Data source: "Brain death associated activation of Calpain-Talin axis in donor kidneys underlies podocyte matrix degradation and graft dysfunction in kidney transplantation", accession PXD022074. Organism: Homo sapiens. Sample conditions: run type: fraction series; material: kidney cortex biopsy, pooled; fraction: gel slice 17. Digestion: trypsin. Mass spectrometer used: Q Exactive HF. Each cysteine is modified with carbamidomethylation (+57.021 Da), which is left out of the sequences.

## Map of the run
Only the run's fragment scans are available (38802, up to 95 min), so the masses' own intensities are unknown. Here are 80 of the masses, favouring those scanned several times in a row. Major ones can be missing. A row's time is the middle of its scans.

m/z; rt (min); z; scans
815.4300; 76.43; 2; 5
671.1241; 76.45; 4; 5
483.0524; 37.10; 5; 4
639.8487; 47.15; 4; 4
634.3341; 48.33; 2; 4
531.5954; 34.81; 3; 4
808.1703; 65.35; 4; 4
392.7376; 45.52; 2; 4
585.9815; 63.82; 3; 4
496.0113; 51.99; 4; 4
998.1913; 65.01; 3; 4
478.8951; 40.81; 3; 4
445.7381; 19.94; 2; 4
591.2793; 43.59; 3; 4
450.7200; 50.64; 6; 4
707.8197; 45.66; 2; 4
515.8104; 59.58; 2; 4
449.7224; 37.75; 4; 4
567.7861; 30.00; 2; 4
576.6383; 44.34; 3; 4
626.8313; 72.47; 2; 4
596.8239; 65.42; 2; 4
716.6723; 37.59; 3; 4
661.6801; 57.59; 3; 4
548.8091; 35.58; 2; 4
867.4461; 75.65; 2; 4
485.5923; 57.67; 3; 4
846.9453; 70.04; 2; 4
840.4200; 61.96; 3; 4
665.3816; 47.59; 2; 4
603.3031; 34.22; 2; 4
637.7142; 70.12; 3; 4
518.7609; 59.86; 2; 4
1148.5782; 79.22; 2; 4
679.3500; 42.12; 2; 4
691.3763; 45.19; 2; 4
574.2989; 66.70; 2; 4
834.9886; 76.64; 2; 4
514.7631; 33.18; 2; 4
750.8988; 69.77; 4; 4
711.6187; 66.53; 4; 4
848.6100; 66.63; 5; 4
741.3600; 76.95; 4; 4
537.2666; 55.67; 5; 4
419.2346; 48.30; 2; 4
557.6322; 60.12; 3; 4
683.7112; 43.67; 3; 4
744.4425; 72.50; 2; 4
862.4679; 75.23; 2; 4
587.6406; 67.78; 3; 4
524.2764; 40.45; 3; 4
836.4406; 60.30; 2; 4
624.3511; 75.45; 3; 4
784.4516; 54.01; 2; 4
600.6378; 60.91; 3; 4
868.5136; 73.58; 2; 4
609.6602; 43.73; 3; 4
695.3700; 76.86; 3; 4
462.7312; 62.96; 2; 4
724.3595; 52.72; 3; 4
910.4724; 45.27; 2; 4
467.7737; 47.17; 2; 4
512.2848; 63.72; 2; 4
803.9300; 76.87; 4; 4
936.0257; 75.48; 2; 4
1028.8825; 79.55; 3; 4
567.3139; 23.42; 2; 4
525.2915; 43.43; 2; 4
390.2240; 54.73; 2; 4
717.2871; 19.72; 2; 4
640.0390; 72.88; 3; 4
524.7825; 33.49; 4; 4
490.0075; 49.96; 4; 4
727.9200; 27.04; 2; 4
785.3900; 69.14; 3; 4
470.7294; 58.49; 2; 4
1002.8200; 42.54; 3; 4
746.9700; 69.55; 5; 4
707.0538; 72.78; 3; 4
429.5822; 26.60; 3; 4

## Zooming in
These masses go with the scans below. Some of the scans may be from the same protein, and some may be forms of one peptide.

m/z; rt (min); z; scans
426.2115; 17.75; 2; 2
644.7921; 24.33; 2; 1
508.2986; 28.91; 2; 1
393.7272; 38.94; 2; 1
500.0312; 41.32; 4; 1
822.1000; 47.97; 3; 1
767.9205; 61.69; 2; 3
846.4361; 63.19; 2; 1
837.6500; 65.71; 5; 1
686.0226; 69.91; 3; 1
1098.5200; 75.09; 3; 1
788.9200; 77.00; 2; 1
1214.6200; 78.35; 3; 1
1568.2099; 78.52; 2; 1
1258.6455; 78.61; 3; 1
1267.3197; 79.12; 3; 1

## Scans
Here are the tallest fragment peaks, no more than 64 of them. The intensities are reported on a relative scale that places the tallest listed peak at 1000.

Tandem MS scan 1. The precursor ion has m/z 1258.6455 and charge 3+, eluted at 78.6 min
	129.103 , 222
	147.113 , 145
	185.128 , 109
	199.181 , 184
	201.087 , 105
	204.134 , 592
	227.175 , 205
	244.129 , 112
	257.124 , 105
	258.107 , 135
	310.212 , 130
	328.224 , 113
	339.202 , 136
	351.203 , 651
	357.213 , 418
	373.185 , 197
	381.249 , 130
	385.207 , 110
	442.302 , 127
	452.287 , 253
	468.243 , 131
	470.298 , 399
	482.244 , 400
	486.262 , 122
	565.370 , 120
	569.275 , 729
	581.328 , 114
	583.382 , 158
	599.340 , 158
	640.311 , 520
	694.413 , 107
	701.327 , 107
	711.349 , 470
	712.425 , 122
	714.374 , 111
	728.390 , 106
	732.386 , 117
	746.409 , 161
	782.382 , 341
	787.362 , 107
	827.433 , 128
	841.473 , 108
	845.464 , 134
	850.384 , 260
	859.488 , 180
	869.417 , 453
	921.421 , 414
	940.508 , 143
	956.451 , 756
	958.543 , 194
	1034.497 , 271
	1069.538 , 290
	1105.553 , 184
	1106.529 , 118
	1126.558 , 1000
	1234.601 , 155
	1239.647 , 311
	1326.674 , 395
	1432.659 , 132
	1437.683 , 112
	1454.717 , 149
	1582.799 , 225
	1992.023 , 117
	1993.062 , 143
Plausible peptides:
- ILTAALEFVPAHGWTAEAIAEGAQSLGLSSAAASMFGK (confidence 0.99)
Source protein: Ubiquinone biosynthesis protein COQ9, mitochondrial (COQ9, O75208)
Fragment assignments:
y12 1126.558
y10 956.451
y5 569.275
y3 351.203
y2 204.134
y6 640.311
y7 711.349
y9 869.417
int LTAA 357.213
y4 482.244
b5 470.298
y14 1326.674
y8 782.382
y13 1239.647
y11 1069.538
b5-H2O 452.287
y17 1582.799
y1-H2O 129.103
b2 227.175
a2 199.181
b8 859.488
b6 583.382
y1 147.113
int AEG 258.107
b4-H2O 381.249
b3-H2O 310.212
a5 442.302
b7 712.425
b6-H2O 565.370
b3 328.224
int TAA 244.129
int AALE 385.207
int AL 185.128
b7-H2O 694.413
int GAQ 257.124
int AE 201.087

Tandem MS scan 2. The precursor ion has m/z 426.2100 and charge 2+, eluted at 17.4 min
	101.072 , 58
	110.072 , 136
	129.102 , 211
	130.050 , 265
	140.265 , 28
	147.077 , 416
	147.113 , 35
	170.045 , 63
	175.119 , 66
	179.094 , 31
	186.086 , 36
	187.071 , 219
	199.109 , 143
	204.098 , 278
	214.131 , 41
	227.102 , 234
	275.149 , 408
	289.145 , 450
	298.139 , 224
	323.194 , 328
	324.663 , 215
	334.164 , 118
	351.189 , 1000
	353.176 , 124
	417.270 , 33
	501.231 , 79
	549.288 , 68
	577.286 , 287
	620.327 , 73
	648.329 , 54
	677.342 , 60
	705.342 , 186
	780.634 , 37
Plausible peptides:
- RGHPEAGQ (confidence 0.99)
Source protein: Putative hydroxypyruvate isomerase (HYI, Q5T013)
Fragment assignments:
b3 351.189
b5++ 289.145
y1 147.077
a3 323.194
b5 577.286
y2 204.098
y1-NH3 130.050
int PE 227.102
int PEA 298.139
y2-NH3 187.071
b6++ 324.663
b7 705.342
int PE-CO 199.109
imm. H 110.072
b7++ 353.176
b3-NH3 334.164
y5 501.231
a6 620.327
a5 549.288
imm. Q 101.072
b6 648.329
b2 214.131
y2-H2O 186.086

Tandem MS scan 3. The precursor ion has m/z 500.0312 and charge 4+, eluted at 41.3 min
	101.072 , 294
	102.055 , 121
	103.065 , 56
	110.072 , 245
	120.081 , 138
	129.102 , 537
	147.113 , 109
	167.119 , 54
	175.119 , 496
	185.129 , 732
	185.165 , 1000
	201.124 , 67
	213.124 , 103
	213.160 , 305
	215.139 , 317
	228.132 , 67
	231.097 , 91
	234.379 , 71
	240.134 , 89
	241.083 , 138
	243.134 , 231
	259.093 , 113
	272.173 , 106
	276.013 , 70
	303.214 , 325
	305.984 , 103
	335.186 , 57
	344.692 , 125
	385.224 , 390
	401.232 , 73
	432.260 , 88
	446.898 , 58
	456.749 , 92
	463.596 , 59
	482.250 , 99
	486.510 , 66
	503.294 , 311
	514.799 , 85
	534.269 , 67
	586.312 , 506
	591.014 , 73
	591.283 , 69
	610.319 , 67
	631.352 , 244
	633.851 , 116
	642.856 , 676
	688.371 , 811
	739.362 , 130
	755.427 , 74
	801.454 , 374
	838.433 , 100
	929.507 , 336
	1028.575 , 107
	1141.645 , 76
Plausible peptides:
- VLEEEQKLVQLGQAEKR (confidence 0.99)
Source protein: Ubiquinone biosynthesis protein COQ9, mitochondrial (COQ9, O75208)
Fragment assignments:
a2 185.165
y6 688.371
y1 175.119
y7 801.454
y8 929.507
y2 303.214
int LE-CO 215.139
y4 503.294
b2 213.160
imm. Q 101.072
y5 631.352
int LE 243.134
int EE-H2O 241.083
y6++ 344.692
imm. E 102.055
int EE 259.093
y9 1028.575
b7-H2O 838.433
y8-NH3++ 456.749
int EE-CO 231.097
y3 432.260
y9++ 514.799
y13-NH3++ 755.427
y7++ 401.232
int VQ 228.132

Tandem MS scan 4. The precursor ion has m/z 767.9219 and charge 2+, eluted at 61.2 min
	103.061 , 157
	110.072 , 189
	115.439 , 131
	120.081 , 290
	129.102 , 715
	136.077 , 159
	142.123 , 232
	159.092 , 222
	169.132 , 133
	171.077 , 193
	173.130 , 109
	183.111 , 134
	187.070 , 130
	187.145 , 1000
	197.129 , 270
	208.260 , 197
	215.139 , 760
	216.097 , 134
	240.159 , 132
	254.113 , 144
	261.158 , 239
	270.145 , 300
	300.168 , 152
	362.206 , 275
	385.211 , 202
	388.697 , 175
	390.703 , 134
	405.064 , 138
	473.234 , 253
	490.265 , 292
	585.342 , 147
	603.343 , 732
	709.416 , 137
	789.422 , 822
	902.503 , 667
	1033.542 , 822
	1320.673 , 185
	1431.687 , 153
Plausible peptides:
- LTSTVMLWLQTNK (confidence 0.99)
Source protein: F-actin-capping protein subunit beta (CAPZB, P47756)
Fragment assignments:
a2 187.145
y6 789.422
y8 1033.542
b2 215.139
y5 603.343
y1-H2O 129.102
y7 902.503
y4 490.265
y3 362.206
b2-H2O 197.129
y4-NH3 473.234
y2 261.158
imm. W 159.092
b4-H2O 385.211
y11 1320.673
int LW 300.168
y5-H2O 585.342
int TN 216.097

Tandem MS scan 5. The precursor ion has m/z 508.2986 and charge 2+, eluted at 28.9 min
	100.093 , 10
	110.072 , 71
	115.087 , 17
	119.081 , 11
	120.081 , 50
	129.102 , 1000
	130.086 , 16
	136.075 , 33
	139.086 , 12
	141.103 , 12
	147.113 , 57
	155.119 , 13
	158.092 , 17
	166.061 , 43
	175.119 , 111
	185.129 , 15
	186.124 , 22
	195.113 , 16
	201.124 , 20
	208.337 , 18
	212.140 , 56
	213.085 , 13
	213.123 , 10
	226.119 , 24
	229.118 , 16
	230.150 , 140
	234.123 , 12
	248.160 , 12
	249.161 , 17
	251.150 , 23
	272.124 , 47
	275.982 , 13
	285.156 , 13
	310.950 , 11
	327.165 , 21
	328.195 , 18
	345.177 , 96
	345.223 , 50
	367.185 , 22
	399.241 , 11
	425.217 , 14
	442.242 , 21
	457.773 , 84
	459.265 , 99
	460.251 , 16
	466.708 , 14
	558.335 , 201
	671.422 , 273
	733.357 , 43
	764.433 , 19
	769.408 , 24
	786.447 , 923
Plausible peptides:
- TKDIVNGLR (confidence 0.99)
Source protein: F-actin-capping protein subunit beta (CAPZB, P47756)
Fragment assignments:
y7 786.447
y6 671.422
y5 558.335
b2 230.150
y1 175.119
y4 459.265
b3 345.177
y8++ 457.773
b2-H2O 212.140
y3 345.223
b3-H2O 327.165
y4-NH3 442.242
int DI-CO 201.124
y3-NH3 328.195
y1-NH3 158.092
int DI 229.118
int NGL 285.156
b2-NH3 213.123

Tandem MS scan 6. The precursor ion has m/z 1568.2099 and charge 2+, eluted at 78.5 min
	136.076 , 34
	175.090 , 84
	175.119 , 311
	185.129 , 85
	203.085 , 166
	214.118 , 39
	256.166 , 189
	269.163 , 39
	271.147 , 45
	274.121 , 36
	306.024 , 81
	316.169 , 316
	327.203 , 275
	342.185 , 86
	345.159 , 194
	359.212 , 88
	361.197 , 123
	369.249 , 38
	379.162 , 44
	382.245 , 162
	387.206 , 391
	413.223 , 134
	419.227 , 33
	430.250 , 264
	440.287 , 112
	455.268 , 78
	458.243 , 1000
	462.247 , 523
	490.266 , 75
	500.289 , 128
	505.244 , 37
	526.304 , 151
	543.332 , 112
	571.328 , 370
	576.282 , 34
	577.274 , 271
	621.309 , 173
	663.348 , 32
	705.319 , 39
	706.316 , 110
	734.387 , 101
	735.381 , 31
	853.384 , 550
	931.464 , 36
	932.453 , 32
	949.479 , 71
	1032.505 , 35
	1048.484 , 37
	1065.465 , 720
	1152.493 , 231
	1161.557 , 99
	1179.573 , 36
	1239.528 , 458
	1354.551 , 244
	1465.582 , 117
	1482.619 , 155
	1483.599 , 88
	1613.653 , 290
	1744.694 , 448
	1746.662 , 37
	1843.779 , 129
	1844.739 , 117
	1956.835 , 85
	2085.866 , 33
Plausible peptides:
- AMLAAIYNTTELVMMQDSSPDFEDTWR (confidence 0.99)
Source protein: Ubiquinone biosynthesis protein COQ9, mitochondrial (COQ9, O75208)
Fragment assignments:
b5 458.243
y8 1065.465
y6 853.384
y3 462.247
y10 1239.528
y14 1744.694
b4 387.206
b6 571.328
b3 316.169
y1 175.119
y13 1613.653
y4 577.274
a5 430.250
y11 1354.551
y9 1152.493
int LAA 256.166
b2 203.085
y12 1482.619
y15 1843.779
y2 361.197
y12-NH3 1465.582
a6 543.332
y5 706.316
b7 734.387
b11-H2O 1161.557
a4 359.212
int LA 185.129
y16 1956.835
a2 175.090
b9 949.479
int YNT 379.162
int LAAI 369.249
b9-H2O 931.464
b11 1179.573
imm. Y 136.076
int AAIY 419.227
b9-NH3 932.453

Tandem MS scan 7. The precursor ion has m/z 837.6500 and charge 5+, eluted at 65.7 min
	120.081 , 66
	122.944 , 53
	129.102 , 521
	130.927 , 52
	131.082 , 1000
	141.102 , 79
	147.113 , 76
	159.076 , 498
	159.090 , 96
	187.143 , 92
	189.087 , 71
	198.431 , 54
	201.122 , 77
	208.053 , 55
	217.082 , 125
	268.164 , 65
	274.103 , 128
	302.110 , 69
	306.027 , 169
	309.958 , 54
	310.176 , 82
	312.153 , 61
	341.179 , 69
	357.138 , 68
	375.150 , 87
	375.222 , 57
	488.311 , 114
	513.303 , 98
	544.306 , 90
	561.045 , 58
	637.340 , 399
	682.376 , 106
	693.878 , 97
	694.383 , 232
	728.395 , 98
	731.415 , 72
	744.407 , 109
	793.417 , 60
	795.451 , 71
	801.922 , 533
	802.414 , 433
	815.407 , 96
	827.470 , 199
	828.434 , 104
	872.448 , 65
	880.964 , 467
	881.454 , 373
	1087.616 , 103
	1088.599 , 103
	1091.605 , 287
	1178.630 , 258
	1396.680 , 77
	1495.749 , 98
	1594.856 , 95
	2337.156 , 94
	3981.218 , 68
Plausible peptides:
- ASPAPSGPRGMQQPPPPPQPPPPPQAGLPQIIQNAAKLLDK (confidence 0.30)
- TIVQSSFPVKQAKPGPPQLSVM[+15.9949]NQMQQEKELTENILK selected as M+2 (confidence 0.05)
Fragment assignments (best match):
a2 131.082
y1-H2O 129.102
b2 159.076
y4 488.311
y1 147.113
y3 375.222

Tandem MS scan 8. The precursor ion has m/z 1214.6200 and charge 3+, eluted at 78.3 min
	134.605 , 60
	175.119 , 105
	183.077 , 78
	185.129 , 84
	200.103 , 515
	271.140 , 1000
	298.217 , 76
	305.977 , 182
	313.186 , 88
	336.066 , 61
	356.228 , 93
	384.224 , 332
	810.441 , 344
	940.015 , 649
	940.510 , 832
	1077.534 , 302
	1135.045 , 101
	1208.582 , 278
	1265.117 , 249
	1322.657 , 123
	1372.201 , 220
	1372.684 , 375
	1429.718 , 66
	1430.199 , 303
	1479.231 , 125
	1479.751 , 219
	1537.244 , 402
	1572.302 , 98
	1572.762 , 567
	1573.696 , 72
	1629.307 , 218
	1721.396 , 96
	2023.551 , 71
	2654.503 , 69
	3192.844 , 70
Plausible peptides:
- AQALLADVDTLLFDCDGVLWRGETAVPGAPEALR selected as M+2 (confidence 0.90)
Source protein: Glycerol-3-phosphate phosphatase (PGP, A6NDG6)
Fragment assignments:
b3 271.140
y18++ isotope 940.510
y18++ 940.015
b2 200.103
y8 810.441
b4 384.224
y20++ 1077.534
y22++ 1208.582
y23++ 1265.117
y25++ 1372.201
y27++ 1479.231
y1 175.119
y21++ 1135.045
y29++ 1572.302
a4 356.228
int QAL 313.186
int AL 185.129
b2-NH3 183.077
y26++ 1429.718

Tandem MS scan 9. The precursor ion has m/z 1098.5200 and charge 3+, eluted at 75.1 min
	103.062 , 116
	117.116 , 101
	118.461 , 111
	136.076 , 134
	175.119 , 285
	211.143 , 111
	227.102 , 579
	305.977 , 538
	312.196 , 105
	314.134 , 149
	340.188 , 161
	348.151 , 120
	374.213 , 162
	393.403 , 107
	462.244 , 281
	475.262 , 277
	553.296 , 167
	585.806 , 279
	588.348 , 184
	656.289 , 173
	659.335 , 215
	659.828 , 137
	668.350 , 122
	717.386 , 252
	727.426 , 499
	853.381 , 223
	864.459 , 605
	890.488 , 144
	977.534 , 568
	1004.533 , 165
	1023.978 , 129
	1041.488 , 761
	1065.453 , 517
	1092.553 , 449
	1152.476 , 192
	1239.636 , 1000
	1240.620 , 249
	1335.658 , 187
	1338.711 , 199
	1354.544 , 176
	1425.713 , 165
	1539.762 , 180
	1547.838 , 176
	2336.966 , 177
Plausible peptides:
- RAMLAAIYNTTELVMMQDSSPDFEDTWR selected as M+2 (confidence 0.85)
Source protein: Ubiquinone biosynthesis protein COQ9, mitochondrial (COQ9, O75208)
Fragment assignments:
y8 1065.453
b7 727.426
y1 175.119
y3 462.244
y6 853.381
b12-H2O++ 659.335
y9 1152.476
b12 1335.658
y11 1354.544
b14 1547.838
b10++ 553.296
b9 1004.533
b8 890.488
b12-NH3++ 659.828
imm. Y 136.076
b12++ 668.350

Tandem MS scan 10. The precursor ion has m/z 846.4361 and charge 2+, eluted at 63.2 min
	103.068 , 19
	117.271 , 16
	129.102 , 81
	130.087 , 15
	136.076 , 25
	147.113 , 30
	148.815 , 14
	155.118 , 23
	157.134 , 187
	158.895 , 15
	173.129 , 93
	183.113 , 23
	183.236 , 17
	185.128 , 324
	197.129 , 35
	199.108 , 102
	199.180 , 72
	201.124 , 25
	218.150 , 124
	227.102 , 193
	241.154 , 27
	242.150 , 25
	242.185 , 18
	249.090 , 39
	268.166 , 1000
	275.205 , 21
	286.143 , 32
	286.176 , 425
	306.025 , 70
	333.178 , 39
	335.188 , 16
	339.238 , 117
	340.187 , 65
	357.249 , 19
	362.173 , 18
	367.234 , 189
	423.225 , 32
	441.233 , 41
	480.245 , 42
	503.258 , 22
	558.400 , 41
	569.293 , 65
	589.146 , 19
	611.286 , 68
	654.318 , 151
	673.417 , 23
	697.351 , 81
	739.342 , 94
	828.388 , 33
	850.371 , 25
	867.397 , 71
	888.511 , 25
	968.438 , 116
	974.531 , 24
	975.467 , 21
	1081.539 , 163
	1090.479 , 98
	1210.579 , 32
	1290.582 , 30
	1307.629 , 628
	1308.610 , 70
Plausible peptides:
- ALTVPELTQQMFDAK (confidence 0.99)
Source protein: Tubulin beta-4B chain (TUBB4B, P68371) (or a close relative)
Fragment assignments:
b3-H2O 268.166
y11 1307.629
b3 286.176
b2 185.128
int PE 227.102
b4-H2O 367.234
a2 157.134
y9 1081.539
y11++ 654.318
y2 218.150
int PE-CO 199.108
y6 739.342
y1-H2O 129.102
int PELTQQ 697.351
y7 867.397
y5 611.286
int PEL 340.187
int PELTQ 569.293
y4 480.245
int PELT 441.233
y3 333.178
int VP 197.129
y10 1210.579
y1 147.113
y7-NH3 850.371
y2-NH3 201.124
y1-NH3 130.087

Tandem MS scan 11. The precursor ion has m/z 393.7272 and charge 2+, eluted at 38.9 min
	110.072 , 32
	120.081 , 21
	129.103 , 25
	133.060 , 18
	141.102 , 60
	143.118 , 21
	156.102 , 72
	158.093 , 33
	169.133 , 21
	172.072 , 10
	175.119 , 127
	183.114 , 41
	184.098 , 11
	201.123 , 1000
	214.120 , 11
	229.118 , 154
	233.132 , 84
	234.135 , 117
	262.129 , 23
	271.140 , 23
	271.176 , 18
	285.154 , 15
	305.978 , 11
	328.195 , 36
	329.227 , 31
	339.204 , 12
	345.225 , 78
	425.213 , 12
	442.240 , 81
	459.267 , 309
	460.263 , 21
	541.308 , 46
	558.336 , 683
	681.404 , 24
Against scan 5, the neutral mass is about 229.14 Da lighter. Shared peaks include that scan's y1, y3, y4 and y5.
Plausible peptides:
- DIVNGLR (confidence 0.98)
Source protein: F-actin-capping protein subunit beta (CAPZB, P47756)
Fragment assignments:
a2 201.123
y5 558.336
y4 459.267
b2 229.118
y1 175.119
y4-NH3 442.240
y3 345.225
y5-NH3 541.308
y3-NH3 328.195
y1-NH3 158.093
int VNG 271.140
y2-NH3 271.176
int NGL 285.154
int VN 214.120
int NG 172.072

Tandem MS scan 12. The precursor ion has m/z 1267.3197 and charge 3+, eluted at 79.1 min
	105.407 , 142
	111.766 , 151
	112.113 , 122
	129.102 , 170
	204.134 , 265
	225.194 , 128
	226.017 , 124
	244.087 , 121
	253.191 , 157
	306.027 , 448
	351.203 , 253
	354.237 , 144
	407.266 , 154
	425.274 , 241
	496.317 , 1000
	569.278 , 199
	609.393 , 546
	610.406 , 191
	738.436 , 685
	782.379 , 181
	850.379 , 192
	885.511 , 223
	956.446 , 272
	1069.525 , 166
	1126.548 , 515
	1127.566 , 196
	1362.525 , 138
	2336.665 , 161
Plausible peptides:
- [+26.0157]-ILTAALEFVPAHGWTAEAIAEGAQSLGLSSAAASMFGK (confidence 0.40)
Source protein: Ubiquinone biosynthesis protein COQ9, mitochondrial (COQ9, O75208), if the peptide is right
Fragment assignments:
b5 496.317
b7 738.436
b6 609.393
y12 1126.548
y10 956.446
y2 204.134
y3 351.203
b4 425.274
b8 885.511
y5 569.278
y8 782.379
y1-H2O 129.102
y11 1069.525
b2 253.191
b4-H2O 407.266
b3 354.237
a2 225.194
a1 112.113

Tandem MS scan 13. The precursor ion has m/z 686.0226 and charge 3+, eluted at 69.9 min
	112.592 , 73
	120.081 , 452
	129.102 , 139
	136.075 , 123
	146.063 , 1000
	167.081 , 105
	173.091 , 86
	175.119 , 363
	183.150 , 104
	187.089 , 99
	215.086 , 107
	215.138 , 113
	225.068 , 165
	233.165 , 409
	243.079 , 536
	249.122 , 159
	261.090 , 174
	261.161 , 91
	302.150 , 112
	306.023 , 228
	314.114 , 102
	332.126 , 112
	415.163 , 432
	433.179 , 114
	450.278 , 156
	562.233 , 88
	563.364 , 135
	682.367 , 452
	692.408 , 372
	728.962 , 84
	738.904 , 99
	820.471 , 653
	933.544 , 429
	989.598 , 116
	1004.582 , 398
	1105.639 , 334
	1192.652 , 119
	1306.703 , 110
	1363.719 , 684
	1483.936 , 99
Plausible peptides:
- [+42.0106]-MSATFIGNSTAIQELFKR (confidence 0.90)
Source protein: Tubulin beta-4B chain (TUBB4B, P68371) (or a close relative)
Fragment assignments:
a1 146.063
y12 1363.719
y6 820.471
b2-H2O 243.079
imm. F 120.081
y12++ 682.367
b4-H2O 415.163
y7 933.544
int FI-CO 233.165
y8 1004.582
y5 692.408
y1 175.119
y9 1105.639
b2 261.090
int TF 249.122
y3 450.278
y4 563.364
y10 1192.652
b4 433.179
b3 332.126
y11 1306.703
b3-H2O 314.114
y13++ 738.904
int FI 261.161
b5-H2O 562.233
int AT 173.091

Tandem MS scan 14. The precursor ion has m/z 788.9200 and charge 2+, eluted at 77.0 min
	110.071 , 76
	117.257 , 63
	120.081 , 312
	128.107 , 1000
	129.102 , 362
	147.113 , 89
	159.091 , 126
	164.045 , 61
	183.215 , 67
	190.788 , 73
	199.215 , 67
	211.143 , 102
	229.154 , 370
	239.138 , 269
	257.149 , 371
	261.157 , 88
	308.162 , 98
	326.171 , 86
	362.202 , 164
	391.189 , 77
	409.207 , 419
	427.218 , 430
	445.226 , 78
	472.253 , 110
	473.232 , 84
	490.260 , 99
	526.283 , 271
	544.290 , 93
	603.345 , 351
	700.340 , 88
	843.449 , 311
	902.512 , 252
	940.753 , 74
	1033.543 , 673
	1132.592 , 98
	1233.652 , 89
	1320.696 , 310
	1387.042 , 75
Against scan 4, this peptide measures about 42.00 Da heavier. The peaks in common include scan 4's y2, y3, y4, y5, y7, y8 and y11.
Plausible peptides:
- [+42.0106]-LTSTVMLWLQTNK (confidence 0.90)
Source protein: F-actin-capping protein subunit beta (CAPZB, P47756)
Fragment assignments:
a1 128.107
y8 1033.543
b4-H2O 427.218
b2 257.149
a2 229.154
y1-H2O 129.102
y5 603.345
y11 1320.696
b5-H2O 526.283
b2-H2O 239.138
y7 902.512
y3 362.202
imm. W 159.091
y4-H2O 472.253
y4 490.260
b5 544.290
y1 147.113
y10 1233.652
y2 261.157
b3-H2O 326.171
y4-NH3 473.232
b4 445.226

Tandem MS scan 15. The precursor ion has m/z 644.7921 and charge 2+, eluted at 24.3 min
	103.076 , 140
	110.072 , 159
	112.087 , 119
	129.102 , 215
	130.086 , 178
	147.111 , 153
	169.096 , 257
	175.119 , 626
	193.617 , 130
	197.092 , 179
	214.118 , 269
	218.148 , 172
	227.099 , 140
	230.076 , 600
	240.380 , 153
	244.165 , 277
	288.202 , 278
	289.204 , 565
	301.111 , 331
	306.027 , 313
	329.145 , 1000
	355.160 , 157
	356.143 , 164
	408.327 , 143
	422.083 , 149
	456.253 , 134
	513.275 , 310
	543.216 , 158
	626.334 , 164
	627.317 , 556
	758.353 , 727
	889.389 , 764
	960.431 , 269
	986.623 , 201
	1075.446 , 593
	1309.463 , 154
Plausible peptides:
- VNDAMNMGHTAK (confidence 0.98)
Source protein: Ubiquinone biosynthesis protein COQ9, mitochondrial (COQ9, O75208)
Fragment assignments:
b3 329.145
y8 889.389
y7 758.353
int ND 230.076
y10 1075.446
int NDA 301.111
y5 513.275
b2 214.118
y9 960.431
y1-H2O 129.102
b2-NH3 197.092
y1-NH3 130.086
y2 218.148
imm. H 110.072
y1 147.111
y4 456.253

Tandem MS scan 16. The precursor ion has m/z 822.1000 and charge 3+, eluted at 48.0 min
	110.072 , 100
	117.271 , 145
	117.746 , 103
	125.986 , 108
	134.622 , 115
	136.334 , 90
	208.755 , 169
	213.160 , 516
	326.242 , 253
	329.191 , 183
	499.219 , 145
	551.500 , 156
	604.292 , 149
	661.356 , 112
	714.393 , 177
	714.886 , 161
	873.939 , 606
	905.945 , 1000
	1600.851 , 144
Plausible peptides:
- LVLINTPPGDQEKGEM[+15.9949]GLGAVPGR (confidence 0.60)
Source protein: Putative hydroxypyruvate isomerase (HYI, Q5T013), if the peptide is right
Fragment assignments:
y18++ 905.945
y18-CH4SO++ 873.939
b2 213.160
b3 326.242
y3 329.191

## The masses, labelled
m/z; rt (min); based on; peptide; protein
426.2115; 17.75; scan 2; RGHPEAGQ; HYI
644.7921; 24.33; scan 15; VNDAMNMGHTAK; COQ9
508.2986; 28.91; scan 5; TKDIVNGLR; CAPZB
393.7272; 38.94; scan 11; DIVNGLR; CAPZB
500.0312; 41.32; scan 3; VLEEEQKLVQLGQAEKR; COQ9
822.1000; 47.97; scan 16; LVLINTPPGDQEKGEM[+15.9949]GLGAVPGR (uncertain); HYI, if the peptide is right
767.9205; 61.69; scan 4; LTSTVMLWLQTNK; CAPZB
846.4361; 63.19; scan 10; ALTVPELTQQMFDAK; TUBB4B (or a close relative)
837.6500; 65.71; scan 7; ASPAPSGPRGMQQPPPPPQPPPPPQAGLPQIIQNAAKLLDK (only a guess); -
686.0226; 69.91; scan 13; [+42.0106]-MSATFIGNSTAIQELFKR; TUBB4B (or a close relative)
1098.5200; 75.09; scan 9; RAMLAAIYNTTELVMMQDSSPDFEDTWR selected as M+2; COQ9
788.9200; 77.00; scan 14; [+42.0106]-LTSTVMLWLQTNK; CAPZB
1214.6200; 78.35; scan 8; AQALLADVDTLLFDCDGVLWRGETAVPGAPEALR selected as M+2; PGP
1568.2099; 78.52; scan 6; AMLAAIYNTTELVMMQDSSPDFEDTWR; COQ9
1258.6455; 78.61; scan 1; ILTAALEFVPAHGWTAEAIAEGAQSLGLSSAAASMFGK; COQ9
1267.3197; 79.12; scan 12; [+26.0157]-ILTAALEFVPAHGWTAEAIAEGAQSLGLSSAAASMFGK (only a guess); COQ9, if the peptide is right

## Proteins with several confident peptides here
- Scans 1, 3, 6, 9 and 15: 5 peptides of Ubiquinone biosynthesis protein COQ9, mitochondrial (COQ9, O75208). These scans cover residues 103-140, 160-176, 244-271 and 277-288 of its 318 residues. Scan 12 may belong here too.
- Scans 4, 5, 11 and 14: 3 peptides of F-actin-capping protein subunit beta (CAPZB, P47756). These scans cover residues 169-181 and 236-244 of its 272 residues.
- Scans 10 and 13: 2 peptides of Tubulin beta-4B chain (TUBB4B, P68371). These scans cover residues 283-297 and 363-380 of its 445 residues. Each could also come from a close relative.